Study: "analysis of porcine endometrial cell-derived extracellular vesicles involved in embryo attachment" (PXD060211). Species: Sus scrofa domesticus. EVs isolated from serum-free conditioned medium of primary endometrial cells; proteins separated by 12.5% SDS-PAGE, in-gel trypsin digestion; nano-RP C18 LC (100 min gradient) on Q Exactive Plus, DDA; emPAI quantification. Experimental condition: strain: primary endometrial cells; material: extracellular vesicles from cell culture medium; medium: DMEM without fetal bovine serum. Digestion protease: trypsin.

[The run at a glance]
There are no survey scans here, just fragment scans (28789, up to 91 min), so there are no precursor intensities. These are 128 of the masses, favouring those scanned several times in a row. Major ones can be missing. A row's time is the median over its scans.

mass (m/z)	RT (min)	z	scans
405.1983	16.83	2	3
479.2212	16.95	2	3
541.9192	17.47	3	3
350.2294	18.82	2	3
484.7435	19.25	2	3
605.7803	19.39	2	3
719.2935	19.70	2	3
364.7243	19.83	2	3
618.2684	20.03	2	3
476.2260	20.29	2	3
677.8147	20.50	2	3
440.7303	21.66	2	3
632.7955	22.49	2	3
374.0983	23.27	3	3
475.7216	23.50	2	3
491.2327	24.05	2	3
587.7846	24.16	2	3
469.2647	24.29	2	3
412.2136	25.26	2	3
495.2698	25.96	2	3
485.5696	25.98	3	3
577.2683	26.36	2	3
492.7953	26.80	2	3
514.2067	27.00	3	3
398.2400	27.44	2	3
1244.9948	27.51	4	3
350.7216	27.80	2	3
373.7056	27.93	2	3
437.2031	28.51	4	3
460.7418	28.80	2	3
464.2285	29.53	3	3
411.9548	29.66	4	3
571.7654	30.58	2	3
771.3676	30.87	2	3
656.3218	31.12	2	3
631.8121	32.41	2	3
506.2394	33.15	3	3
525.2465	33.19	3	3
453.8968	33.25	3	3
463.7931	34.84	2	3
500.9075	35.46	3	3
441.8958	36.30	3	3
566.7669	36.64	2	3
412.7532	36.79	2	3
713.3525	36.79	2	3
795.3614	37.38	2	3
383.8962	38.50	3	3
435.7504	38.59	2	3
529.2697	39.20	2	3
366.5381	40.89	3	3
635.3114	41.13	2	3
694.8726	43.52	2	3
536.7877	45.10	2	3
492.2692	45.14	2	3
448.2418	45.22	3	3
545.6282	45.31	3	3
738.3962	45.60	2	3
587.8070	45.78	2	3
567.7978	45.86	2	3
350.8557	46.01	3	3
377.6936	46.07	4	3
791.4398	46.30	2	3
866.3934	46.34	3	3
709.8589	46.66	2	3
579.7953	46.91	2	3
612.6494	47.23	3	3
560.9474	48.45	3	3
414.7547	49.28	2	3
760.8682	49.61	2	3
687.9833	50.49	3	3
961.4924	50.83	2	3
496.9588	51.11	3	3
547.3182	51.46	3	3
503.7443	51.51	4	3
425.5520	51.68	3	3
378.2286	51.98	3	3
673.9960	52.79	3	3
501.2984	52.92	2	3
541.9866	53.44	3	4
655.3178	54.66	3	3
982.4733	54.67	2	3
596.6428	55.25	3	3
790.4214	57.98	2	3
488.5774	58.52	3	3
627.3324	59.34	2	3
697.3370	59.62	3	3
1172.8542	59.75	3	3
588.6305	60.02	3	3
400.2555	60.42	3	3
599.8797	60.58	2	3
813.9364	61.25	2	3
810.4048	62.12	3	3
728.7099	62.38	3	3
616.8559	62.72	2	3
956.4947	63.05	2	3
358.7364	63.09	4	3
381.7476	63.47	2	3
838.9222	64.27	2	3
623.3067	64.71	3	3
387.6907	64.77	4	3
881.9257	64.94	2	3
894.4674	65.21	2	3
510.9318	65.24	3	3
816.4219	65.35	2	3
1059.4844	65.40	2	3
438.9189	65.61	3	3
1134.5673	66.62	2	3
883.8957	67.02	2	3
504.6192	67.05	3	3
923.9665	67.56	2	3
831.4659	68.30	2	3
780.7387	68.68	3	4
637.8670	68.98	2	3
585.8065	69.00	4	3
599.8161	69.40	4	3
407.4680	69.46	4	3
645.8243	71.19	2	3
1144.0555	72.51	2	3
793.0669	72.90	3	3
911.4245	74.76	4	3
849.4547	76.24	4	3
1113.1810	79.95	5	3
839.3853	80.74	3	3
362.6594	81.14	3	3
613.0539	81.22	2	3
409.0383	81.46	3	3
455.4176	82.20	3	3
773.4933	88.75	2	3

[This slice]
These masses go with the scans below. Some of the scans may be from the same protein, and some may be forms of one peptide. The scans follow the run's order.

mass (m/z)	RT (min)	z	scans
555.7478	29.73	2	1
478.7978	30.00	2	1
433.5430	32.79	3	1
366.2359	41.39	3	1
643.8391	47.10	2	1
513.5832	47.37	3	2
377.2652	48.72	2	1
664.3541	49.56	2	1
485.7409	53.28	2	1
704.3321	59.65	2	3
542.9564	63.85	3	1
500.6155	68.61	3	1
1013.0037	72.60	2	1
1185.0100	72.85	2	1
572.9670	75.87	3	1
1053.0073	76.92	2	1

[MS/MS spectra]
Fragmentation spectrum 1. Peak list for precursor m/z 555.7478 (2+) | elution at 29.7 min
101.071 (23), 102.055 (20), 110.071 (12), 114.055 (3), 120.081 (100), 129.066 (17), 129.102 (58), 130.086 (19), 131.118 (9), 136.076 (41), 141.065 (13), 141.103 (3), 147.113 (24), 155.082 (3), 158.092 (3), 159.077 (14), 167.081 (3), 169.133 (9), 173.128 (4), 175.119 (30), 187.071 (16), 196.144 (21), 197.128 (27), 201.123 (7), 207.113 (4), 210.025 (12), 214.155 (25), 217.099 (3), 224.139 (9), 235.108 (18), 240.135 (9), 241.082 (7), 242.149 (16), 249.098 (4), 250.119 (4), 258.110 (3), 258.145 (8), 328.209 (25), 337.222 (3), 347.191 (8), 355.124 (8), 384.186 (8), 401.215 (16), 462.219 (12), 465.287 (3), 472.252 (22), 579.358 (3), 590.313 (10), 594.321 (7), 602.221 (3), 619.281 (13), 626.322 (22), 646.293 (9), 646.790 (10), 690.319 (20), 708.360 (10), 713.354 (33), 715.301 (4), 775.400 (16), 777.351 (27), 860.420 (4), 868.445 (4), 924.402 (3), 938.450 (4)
Fragment annotation: y(1) = 175.119, y(3) = 401.215, y(4) = 472.252, y(5) = 619.281, y(6) = 690.319, y(7) = 777.351, b(2) = 187.071, y(1)-NH3 = 158.092, y(3)-NH3 = 384.186, y(6)-CH4SO = 626.322, y(7)-CH4SO = 713.354, y(8)-CH4SO = 860.420, a(2) = 159.077, immonium E = 102.055, immonium F = 120.081
Best candidate: ADFSAM(+15.99)APER, 0.99
Source protein: Serpin family B member 9 (A0A8D1A0S4)
Another precursor seems to contribute: QILQENYGQKDAEK, 3+, precursor 555.28. Ions: y(1) = 147.113, b(2) = 242.149, y(3) = 347.191, y(4) = 462.219, y(5) = 590.313, y(8) = 938.450

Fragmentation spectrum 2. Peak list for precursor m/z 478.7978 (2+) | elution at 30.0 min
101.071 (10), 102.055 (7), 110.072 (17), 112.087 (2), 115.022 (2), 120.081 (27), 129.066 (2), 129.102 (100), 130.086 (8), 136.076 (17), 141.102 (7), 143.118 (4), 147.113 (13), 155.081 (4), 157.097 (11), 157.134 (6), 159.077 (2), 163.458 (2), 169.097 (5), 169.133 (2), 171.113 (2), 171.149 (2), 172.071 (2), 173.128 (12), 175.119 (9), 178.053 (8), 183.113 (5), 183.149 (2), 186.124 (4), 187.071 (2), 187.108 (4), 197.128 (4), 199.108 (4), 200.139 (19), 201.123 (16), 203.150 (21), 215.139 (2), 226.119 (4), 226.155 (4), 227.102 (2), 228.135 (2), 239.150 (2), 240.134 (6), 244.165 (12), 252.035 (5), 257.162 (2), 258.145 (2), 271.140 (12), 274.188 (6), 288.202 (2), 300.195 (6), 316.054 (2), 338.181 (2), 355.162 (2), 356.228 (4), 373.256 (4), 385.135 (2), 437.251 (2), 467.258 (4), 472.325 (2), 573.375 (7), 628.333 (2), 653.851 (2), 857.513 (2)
Fragment annotation: y(1) = 175.119, y(2) = 288.202, y(5) = 573.375, y(8) = 857.513, b(2) = 157.097, b(3) = 271.140, a(2) = 129.102, immonium R-NH3 = 112.087
Best candidate: VGNILTALR, 0.80
Source protein: Uncharacterized protein (A0A4X1W5Y1), if the peptide is right

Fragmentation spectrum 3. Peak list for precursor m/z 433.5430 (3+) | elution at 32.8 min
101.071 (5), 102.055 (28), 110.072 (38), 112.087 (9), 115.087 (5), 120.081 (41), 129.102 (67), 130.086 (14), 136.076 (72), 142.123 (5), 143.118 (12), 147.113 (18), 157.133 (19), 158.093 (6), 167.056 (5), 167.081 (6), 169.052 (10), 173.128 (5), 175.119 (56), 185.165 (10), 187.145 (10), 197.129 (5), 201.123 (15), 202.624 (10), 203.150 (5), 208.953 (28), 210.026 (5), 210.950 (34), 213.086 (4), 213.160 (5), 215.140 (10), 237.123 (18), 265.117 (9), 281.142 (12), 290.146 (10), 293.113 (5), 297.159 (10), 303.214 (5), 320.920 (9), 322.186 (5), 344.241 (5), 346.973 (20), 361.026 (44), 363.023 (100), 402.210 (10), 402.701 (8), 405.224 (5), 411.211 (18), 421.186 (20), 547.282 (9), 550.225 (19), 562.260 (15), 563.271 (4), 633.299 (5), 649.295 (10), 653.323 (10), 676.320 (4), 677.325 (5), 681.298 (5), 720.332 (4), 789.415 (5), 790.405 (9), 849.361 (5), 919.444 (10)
Fragment annotation: y(1) = 175.119, y(2) = 290.146, y(3) = 421.186, y(4) = 550.225, y(5) = 649.295, y(6) = 720.332, y(7) = 849.361, y(1)-NH3 = 158.093, b(5)-NH3 = 562.260, b(5)-H2O^2 = 281.142, b(6)-NH3 = 633.299, a(1) = 101.071, int(ALH) = 322.186, immonium E = 102.055, immonium H = 110.072, immonium R-NH3 = 112.087
Best candidate: QALHEAVEMDR, 0.99
Source protein: Alkaline phosphatase (ALPL, A0A8D1WF37)

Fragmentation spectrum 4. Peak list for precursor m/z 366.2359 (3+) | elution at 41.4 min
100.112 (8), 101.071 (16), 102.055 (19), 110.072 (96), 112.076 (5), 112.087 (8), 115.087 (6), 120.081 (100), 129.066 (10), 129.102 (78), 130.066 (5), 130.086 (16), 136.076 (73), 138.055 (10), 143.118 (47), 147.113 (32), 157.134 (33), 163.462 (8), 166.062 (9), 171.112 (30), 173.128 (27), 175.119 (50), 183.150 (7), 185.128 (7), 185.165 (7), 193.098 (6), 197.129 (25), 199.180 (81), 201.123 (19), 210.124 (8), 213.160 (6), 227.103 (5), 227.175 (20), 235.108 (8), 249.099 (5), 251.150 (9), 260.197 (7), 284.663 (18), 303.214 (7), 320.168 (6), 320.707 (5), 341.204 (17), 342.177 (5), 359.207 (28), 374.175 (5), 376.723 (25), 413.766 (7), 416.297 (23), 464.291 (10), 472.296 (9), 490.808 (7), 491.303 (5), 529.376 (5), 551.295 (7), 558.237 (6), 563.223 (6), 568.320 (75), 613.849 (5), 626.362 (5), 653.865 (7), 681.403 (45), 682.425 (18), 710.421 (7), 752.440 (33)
Fragment annotation: y(1) = 147.113, y(2) = 303.214, y(3) = 416.297, y(4) = 529.376, b(2) = 201.123, b(6) = 568.320, b(6)^2 = 284.663, b(7) = 681.403, b(7)^2 = 341.204, y(1)-H2O = 129.102, y(1)-NH3 = 130.086, b(6)-NH3 = 551.295, a(2) = 173.128, immonium R-NH3 = 112.087
Best candidate: SIGRGPLLRK, 0.95
Source protein: Calpain 14 (A0A8D1C6J1)

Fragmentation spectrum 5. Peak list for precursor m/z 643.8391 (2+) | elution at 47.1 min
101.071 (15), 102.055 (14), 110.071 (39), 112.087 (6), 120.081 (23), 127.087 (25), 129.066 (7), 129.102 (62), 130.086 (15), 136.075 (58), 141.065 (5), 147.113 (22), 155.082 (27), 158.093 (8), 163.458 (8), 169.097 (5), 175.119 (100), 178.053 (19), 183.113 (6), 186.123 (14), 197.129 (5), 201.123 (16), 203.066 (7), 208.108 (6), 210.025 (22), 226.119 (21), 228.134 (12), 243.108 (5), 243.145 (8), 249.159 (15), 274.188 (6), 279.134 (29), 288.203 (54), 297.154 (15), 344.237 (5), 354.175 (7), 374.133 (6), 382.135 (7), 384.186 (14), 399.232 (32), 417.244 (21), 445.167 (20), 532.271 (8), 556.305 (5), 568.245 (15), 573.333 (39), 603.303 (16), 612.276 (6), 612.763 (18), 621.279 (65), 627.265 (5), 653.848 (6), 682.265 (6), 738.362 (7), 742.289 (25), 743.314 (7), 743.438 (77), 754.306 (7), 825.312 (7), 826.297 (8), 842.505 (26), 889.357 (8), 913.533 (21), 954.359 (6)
Fragment annotation: y(1) = 175.119, y(2) = 274.188, y(5) = 573.333, y(7) = 743.438, y(8) = 842.505, y(9) = 913.533, b(2) = 203.066, b(4) = 374.133, b(5) = 445.167, y(1)-NH3 = 158.093, y(5)-NH3 = 556.305, int(AVG) = 228.134, int(GNA) = 243.108, immonium R-NH3 = 112.087
Best candidate: DSGNAVGLPTTVR, 0.99
Source protein: Extracellular sulfatase (SULF1, A0A0B8RVG1)

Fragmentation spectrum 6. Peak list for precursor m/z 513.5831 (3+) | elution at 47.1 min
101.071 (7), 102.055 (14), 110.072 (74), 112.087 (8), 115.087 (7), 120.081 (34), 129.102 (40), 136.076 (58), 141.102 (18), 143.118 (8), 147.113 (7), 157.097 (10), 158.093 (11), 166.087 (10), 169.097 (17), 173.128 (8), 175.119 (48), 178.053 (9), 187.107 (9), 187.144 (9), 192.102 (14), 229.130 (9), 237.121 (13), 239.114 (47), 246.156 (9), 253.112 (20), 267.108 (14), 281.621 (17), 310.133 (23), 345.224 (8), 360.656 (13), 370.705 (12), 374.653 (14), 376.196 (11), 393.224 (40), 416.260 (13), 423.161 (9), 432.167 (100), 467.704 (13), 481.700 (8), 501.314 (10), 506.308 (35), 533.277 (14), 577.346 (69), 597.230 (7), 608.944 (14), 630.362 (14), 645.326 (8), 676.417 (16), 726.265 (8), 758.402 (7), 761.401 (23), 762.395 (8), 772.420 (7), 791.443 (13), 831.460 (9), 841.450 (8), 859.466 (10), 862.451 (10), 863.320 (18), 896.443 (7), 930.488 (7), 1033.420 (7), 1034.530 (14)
Fragment annotation: y(1) = 175.119, y(2) = 246.156, y(3) = 393.224, y(4) = 506.308, y(5) = 577.346, y(6) = 676.417, y(7) = 791.443, y(10) = 1034.530, b(2) = 267.108, b(4)^2 = 253.112, b(5)^2 = 281.621, b(6)^2 = 310.133, b(7)^2 = 374.653, b(8) = 863.320, b(8)^2 = 432.167, b(9)^2 = 481.700, b(10) = 1033.420, y(1)-NH3 = 158.093, y(2)-NH3 = 229.130, y(3)-NH3 = 376.196, b(8)-H2O^2 = 423.161, a(2) = 239.114, immonium E = 102.055, immonium H = 110.072, immonium R-NH3 = 112.087, immonium F = 120.081
Best candidate: HETHGGEDVAIFAR, 0.99
Source protein: Alkaline phosphatase (ALPL, A0A8D1WF37)

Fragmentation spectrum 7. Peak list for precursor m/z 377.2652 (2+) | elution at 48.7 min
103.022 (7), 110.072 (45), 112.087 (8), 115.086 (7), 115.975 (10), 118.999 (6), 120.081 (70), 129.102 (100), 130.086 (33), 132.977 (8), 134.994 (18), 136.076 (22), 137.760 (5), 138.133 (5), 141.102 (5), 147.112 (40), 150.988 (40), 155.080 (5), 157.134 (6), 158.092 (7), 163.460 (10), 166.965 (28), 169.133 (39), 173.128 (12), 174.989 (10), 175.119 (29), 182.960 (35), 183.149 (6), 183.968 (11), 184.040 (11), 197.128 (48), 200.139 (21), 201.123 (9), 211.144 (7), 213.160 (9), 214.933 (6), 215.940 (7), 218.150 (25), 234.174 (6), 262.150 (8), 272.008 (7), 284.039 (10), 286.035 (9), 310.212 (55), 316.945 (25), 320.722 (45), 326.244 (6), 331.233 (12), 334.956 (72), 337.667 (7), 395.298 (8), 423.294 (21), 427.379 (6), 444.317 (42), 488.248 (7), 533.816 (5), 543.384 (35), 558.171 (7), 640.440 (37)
Fragment annotation: y(1) = 147.112, y(2) = 218.150, y(3) = 331.233, y(4) = 444.317, y(5) = 543.384, y(6) = 640.440, y(6)^2 = 320.722, b(2) = 211.144, b(3) = 310.212, b(4) = 423.294, y(1)-H2O = 129.102, y(1)-NH3 = 130.086, y(2)-H2O = 200.139, y(2)-NH3 = 201.123, a(2) = 183.149, a(4) = 395.298, int(VLL) = 326.244
Best candidate: IPVLLAK, 0.99
Source protein: Vitronectin (VTN, P48819)

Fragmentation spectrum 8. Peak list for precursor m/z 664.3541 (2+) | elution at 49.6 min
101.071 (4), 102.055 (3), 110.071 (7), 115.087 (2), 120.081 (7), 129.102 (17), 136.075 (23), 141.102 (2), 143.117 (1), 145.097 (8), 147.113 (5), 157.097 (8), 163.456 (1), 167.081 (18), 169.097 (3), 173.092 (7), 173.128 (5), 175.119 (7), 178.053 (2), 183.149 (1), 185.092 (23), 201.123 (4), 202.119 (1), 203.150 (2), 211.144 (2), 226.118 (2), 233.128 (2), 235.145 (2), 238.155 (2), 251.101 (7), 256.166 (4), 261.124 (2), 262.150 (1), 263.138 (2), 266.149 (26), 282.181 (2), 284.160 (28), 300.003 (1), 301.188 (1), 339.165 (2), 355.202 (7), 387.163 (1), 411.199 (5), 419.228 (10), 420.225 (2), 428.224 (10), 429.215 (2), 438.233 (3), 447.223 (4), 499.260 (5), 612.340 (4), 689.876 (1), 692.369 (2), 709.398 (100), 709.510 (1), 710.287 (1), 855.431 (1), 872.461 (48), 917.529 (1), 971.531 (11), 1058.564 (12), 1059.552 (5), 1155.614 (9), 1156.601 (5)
Fragment annotation: y(1) = 147.113, y(9) = 971.531, y(10) = 1058.564, y(11) = 1155.614, b(2) = 173.092, b(6) = 499.260, b(9)^2 = 420.225, y(1)-H2O = 129.102, b(4)-H2O = 339.165, a(2) = 145.097
Best candidate: TAPSAAAP(+15.99)RRADK, 0.35
Source protein: H1.10 linker histone (H1-10, A0A4X1TWR8), if the peptide is right

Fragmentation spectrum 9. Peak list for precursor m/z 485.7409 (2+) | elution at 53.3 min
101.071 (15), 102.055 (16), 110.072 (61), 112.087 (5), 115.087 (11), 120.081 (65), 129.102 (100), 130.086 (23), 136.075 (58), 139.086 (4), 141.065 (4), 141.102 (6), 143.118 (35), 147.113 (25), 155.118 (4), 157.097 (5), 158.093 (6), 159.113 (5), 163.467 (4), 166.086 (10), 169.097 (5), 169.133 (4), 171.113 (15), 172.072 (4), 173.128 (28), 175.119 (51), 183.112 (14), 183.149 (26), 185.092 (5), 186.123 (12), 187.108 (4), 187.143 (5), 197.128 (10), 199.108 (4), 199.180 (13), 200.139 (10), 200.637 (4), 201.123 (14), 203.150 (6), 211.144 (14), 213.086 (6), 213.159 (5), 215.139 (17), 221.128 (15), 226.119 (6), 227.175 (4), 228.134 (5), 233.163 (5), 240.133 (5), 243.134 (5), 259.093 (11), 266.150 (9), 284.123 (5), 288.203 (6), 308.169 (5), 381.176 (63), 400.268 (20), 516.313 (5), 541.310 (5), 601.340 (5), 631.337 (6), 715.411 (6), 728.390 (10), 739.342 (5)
Fragment annotation: -
Best candidate: none found

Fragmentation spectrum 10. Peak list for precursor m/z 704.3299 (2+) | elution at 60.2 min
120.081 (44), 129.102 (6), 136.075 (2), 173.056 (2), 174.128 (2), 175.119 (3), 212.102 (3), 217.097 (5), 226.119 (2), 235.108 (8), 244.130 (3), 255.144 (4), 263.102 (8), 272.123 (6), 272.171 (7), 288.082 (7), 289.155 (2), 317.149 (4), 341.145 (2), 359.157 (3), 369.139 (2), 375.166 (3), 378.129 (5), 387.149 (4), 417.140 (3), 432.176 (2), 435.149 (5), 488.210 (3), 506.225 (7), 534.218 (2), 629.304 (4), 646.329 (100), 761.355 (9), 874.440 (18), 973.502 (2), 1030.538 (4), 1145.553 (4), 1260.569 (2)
Fragment annotation: y(1) = 175.119, y(2) = 272.171, y(5) = 646.329, y(6) = 761.355, y(7) = 874.440, y(8) = 973.502, y(9) = 1030.538, y(10) = 1145.553, y(11) = 1260.569, b(2) = 263.102, b(3) = 378.129, b(4) = 435.149, b(5) = 534.218, y(2)-NH3 = 255.144, b(4)-H2O = 417.140, a(2) = 235.108, a(5) = 506.225, int(DG) = 173.056, int(PN) = 212.102, int(DGV) = 272.123, int(DDG) = 288.082, int(PNY) = 375.166, int(DDGV) = 387.149, immonium F = 120.081, immonium Y = 136.075
Best candidate: FDDGVLDPNYPR, 0.99
Source protein: Vitronectin (VTN, P48819)

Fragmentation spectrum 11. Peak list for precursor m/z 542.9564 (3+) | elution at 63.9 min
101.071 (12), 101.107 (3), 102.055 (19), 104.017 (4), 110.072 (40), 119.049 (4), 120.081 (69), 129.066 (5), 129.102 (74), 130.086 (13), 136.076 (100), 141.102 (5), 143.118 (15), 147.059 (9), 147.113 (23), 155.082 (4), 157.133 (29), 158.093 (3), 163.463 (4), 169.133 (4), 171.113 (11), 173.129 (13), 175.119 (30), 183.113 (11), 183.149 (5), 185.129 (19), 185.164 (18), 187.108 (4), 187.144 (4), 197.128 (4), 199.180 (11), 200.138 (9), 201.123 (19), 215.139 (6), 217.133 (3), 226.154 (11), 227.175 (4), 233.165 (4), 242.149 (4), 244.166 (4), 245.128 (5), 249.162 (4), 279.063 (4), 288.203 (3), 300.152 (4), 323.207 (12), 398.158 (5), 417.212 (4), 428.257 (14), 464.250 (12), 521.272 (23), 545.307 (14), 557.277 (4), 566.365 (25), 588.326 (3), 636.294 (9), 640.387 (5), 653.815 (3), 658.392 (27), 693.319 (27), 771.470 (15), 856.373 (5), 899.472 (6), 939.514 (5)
Fragment annotation: y(1) = 147.113, y(4) = 464.250, y(5) = 521.272, y(6) = 636.294, y(7) = 693.319, y(8) = 856.373, b(2) = 226.154, b(5) = 545.307, b(6) = 658.392, b(7) = 771.470, y(1)-H2O = 129.102, y(1)-NH3 = 130.086, b(6)-H2O = 640.387, a(1) = 101.107, int(GP) = 155.082, int(AI-CO) = 157.133, int(AI) = 185.129, int(IL-CO) = 199.180, int(PF-CO) = 217.133, int(IL) = 227.175, int(PF) = 245.128, int(PFTA) = 417.212, immonium F = 120.081, immonium Y = 136.076
Best candidate: KPFTAILYGN(+0.98)GPGYK, 0.99
Source protein: Alkaline phosphatase (ALPL, A0A8D1WF37)

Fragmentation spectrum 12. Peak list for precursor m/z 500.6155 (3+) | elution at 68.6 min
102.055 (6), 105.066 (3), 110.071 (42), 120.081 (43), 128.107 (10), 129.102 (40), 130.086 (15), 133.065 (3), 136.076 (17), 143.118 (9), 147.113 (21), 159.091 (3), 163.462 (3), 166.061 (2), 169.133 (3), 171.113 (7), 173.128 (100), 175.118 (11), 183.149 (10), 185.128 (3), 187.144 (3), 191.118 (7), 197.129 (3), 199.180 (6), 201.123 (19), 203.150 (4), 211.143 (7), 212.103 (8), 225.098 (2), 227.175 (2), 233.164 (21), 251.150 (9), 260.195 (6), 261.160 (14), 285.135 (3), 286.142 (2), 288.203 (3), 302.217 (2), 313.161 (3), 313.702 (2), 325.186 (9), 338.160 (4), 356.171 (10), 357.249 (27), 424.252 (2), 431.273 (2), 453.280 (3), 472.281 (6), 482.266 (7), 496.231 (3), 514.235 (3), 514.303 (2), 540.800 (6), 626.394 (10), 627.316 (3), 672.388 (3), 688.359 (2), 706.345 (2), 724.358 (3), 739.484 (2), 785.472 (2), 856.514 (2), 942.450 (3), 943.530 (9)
Fragment annotation: y(1) = 147.113, y(2) = 260.195, y(3) = 357.249, y(4) = 472.281, y(6) = 672.388, y(7) = 785.472, y(8) = 856.514, y(9) = 943.530, y(10)^2 = 540.800, b(2) = 201.123, y(1)-H2O = 129.102, y(1)-NH3 = 130.086, b(6)-H2O^2 = 313.161, a(2) = 173.128, int(PI-CO) = 183.149, int(IA) = 185.128, int(PI) = 211.143, int(HS) = 225.098, int(FH) = 285.135, int(AFH) = 356.171, immonium H = 110.071, immonium F = 120.081
Best candidate: SIAFHSAISLDPIK with an M+1 precursor, 0.99
Source protein: Serine-threonine kinase receptor-associated protein (STRAP, A0A8D2C8Q0)

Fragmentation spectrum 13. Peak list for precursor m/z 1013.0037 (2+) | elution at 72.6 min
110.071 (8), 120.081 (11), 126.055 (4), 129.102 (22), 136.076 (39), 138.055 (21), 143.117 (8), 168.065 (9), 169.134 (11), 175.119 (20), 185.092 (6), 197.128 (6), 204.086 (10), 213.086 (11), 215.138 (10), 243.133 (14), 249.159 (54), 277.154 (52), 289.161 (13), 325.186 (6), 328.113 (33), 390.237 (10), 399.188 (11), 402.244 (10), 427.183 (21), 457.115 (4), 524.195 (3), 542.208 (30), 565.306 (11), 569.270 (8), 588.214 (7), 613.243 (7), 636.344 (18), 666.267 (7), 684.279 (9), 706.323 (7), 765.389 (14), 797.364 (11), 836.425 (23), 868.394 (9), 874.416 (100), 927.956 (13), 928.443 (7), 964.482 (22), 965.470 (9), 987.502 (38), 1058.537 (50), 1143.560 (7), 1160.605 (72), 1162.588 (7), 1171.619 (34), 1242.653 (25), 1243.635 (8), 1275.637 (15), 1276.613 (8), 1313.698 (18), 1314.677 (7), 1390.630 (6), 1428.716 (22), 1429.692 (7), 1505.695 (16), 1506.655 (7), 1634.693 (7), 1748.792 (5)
Fragment annotation: y(1) = 175.119, y(5) = 569.270, y(6) = 706.323, y(8) = 874.416, y(9) = 987.502, y(10) = 1058.537, y(11) = 1171.619, y(12) = 1242.653, y(13) = 1313.698, y(14) = 1428.716, y(18)^2 = 927.956, a(2) = 143.117, int(PDD) = 328.113, int(PDDV) = 427.183, int(PDDVD) = 542.208, int(PDDVDA) = 613.243, immonium H = 110.071, immonium Y = 136.076
Best candidate: GIPDDVDAALALPAHSYSGR, 0.99
Source protein: Vitronectin (VTN, P48819)

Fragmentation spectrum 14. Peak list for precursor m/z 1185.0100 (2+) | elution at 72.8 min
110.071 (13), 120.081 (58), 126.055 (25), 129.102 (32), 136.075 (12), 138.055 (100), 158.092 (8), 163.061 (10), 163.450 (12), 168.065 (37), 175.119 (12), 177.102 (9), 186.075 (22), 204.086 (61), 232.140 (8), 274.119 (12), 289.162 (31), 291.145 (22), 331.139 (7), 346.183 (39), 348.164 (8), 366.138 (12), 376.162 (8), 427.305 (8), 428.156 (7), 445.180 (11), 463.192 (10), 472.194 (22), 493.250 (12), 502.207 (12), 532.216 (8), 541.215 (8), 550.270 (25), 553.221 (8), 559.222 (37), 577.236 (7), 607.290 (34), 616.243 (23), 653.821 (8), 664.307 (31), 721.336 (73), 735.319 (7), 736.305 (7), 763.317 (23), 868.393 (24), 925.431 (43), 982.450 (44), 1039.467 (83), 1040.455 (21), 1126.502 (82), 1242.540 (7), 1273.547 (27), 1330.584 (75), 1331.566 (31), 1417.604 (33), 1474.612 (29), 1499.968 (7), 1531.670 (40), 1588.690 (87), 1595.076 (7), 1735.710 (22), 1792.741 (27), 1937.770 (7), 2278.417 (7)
Fragment annotation: y(1) = 175.119, y(2) = 232.140, y(3) = 289.162, y(4) = 346.183, y(5) = 493.250, y(6) = 550.270, y(7) = 607.290, y(8) = 664.307, y(9) = 721.336, y(10) = 868.393, y(11) = 925.431, y(12) = 982.450, y(13) = 1039.467, b(6) = 463.192, b(16) = 1273.547, y(1)-NH3 = 158.092, b(4)-H2O = 331.139, b(6)-H2O = 445.180, b(7)-H2O = 502.207, immonium F = 120.081
Best candidate: GSGFGGGSGFGGGSGFGGGGFGGGGFGGGR, 0.98
Source protein: Keratin 2 (KRT2, A0A8D1AGQ1) (or a close relative)

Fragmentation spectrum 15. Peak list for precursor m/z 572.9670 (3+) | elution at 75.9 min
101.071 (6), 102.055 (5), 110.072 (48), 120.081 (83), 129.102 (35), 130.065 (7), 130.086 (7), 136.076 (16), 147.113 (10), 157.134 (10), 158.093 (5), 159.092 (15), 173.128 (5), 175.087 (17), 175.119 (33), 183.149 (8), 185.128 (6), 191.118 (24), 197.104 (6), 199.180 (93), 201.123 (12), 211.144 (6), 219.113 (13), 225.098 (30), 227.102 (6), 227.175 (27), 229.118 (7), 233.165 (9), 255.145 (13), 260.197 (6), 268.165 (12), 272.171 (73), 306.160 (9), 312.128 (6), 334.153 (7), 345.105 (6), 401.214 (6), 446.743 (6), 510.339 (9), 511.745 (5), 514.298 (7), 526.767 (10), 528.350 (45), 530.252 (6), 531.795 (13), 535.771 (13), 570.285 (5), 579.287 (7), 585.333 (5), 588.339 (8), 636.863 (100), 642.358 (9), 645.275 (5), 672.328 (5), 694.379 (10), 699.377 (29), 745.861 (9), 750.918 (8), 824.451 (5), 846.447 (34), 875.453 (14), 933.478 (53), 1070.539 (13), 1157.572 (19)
Fragment annotation: y(1) = 175.119, y(2) = 272.171, y(3) = 401.214, y(4) = 514.298, y(5) = 585.333, y(6) = 642.358, y(7) = 699.377, y(8) = 846.447, y(9) = 933.478, y(10) = 1070.539, y(10)^2 = 535.771, y(11) = 1157.572, y(11)^2 = 579.287, y(12)^2 = 672.328, y(13)^2 = 745.861, b(2) = 227.175, y(1)-NH3 = 158.093, y(2)-NH3 = 255.145, y(10)-H2O^2 = 526.767, y(11)-H2O^2 = 570.285, a(2) = 199.180, int(AI-CO) = 157.134, int(AI) = 185.128, int(SH-CO) = 197.104, int(SH) = 225.098, int(EP) = 227.102, int(FW-CO) = 306.160, int(SHS) = 312.128, int(FW) = 334.153, immonium E = 102.055, immonium H = 110.072, immonium F = 120.081, immonium W = 159.092
Best candidate: LLFWSHSFGGAIEPR, 0.99
Source protein: Vitronectin (VTN, P48819)

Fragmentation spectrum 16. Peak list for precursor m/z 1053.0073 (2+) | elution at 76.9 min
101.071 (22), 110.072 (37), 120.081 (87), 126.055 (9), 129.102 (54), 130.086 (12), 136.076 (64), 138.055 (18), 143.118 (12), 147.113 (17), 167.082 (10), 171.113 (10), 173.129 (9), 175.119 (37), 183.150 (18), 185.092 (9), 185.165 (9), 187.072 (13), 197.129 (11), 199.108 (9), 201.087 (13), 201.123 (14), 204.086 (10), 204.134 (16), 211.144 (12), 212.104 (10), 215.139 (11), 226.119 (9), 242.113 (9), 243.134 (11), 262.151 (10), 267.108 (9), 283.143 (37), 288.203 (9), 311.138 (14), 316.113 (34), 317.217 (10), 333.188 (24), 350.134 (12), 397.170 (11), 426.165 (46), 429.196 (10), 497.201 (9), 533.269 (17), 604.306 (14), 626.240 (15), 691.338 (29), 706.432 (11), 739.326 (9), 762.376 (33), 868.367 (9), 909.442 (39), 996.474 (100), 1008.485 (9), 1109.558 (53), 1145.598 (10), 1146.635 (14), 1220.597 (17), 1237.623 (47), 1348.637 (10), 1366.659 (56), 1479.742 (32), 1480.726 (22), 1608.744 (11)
Fragment annotation: y(1) = 175.119, y(2) = 262.151, y(3) = 333.188, y(5) = 533.269, y(6) = 604.306, y(7) = 691.338, y(8) = 762.376, y(9) = 909.442, y(10) = 996.474, y(11) = 1109.558, y(12) = 1237.623, y(13) = 1366.659, y(14) = 1479.742, b(2) = 311.138, b(3) = 426.165, b(4) = 497.201, b(5) = 626.240, b(6) = 739.326, b(7) = 868.367, y(12)-NH3 = 1220.597, y(13)-H2O = 1348.637, a(2) = 283.143, int(LS-CO) = 173.129, int(DA) = 187.072, int(AE) = 201.087, int(LS) = 201.123, int(EL-CO) = 215.139, int(EL) = 243.134, int(DAE) = 316.113, int(YDA) = 350.134, int(DAEL) = 429.196, immonium Q = 101.071, immonium F = 120.081, immonium Y = 136.076
Best candidate: FYDAELEQLSFASAAEASR, 0.90
Source protein: Serpin family B member 9 (A0A8D1A0S4)

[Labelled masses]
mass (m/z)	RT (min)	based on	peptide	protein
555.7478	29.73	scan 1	ADFSAM(+15.99)APER	Serpin family B member 9 (A0A8D1A0S4)
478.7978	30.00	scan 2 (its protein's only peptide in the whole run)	VGNILTALR (uncertain)	Uncharacterized protein (A0A4X1W5Y1), if the peptide is right (rests on one peptide)
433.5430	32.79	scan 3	QALHEAVEMDR	ALPL
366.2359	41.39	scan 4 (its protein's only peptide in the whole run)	SIGRGPLLRK	Calpain 14 (A0A8D1C6J1) (rests on one peptide)
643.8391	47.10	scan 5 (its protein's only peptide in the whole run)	DSGNAVGLPTTVR	SULF1 (rests on one peptide)
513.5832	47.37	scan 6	HETHGGEDVAIFAR	ALPL
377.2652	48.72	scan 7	IPVLLAK	VTN
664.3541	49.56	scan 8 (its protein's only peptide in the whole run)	TAPSAAAP(+15.99)RRADK (only a guess)	H1-10, if the peptide is right (rests on one peptide)
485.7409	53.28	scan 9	unassigned	-
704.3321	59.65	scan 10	FDDGVLDPNYPR	VTN
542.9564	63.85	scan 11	KPFTAILYGN(+0.98)GPGYK	ALPL
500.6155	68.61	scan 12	SIAFHSAISLDPIK with an M+1 precursor	STRAP
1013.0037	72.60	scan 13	GIPDDVDAALALPAHSYSGR	VTN
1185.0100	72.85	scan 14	GSGFGGGSGFGGGSGFGGGGFGGGGFGGGR	KRT2 (or a close relative)
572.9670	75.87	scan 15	LLFWSHSFGGAIEPR	VTN
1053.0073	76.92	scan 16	FYDAELEQLSFASAAEASR	Serpin family B member 9 (A0A8D1A0S4)

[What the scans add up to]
- Scans 1 and 16: 2 peptides of Serpin family B member 9 (A0A8D1A0S4). These scans cover residues 231-249 and 418-427 of its 495 residues.
- Scans 3, 6 and 11: 3 peptides of Alkaline phosphatase (ALPL, A0A8D1WF37). These scans cover residues 658-668, 719-733 and 762-775 of its 835 residues.
- Scans 7, 10, 13 and 15: 4 peptides of Vitronectin (VTN, P48819). These scans cover residues 96-102, 207-218, 226-245 and 296-310 of its 459 residues.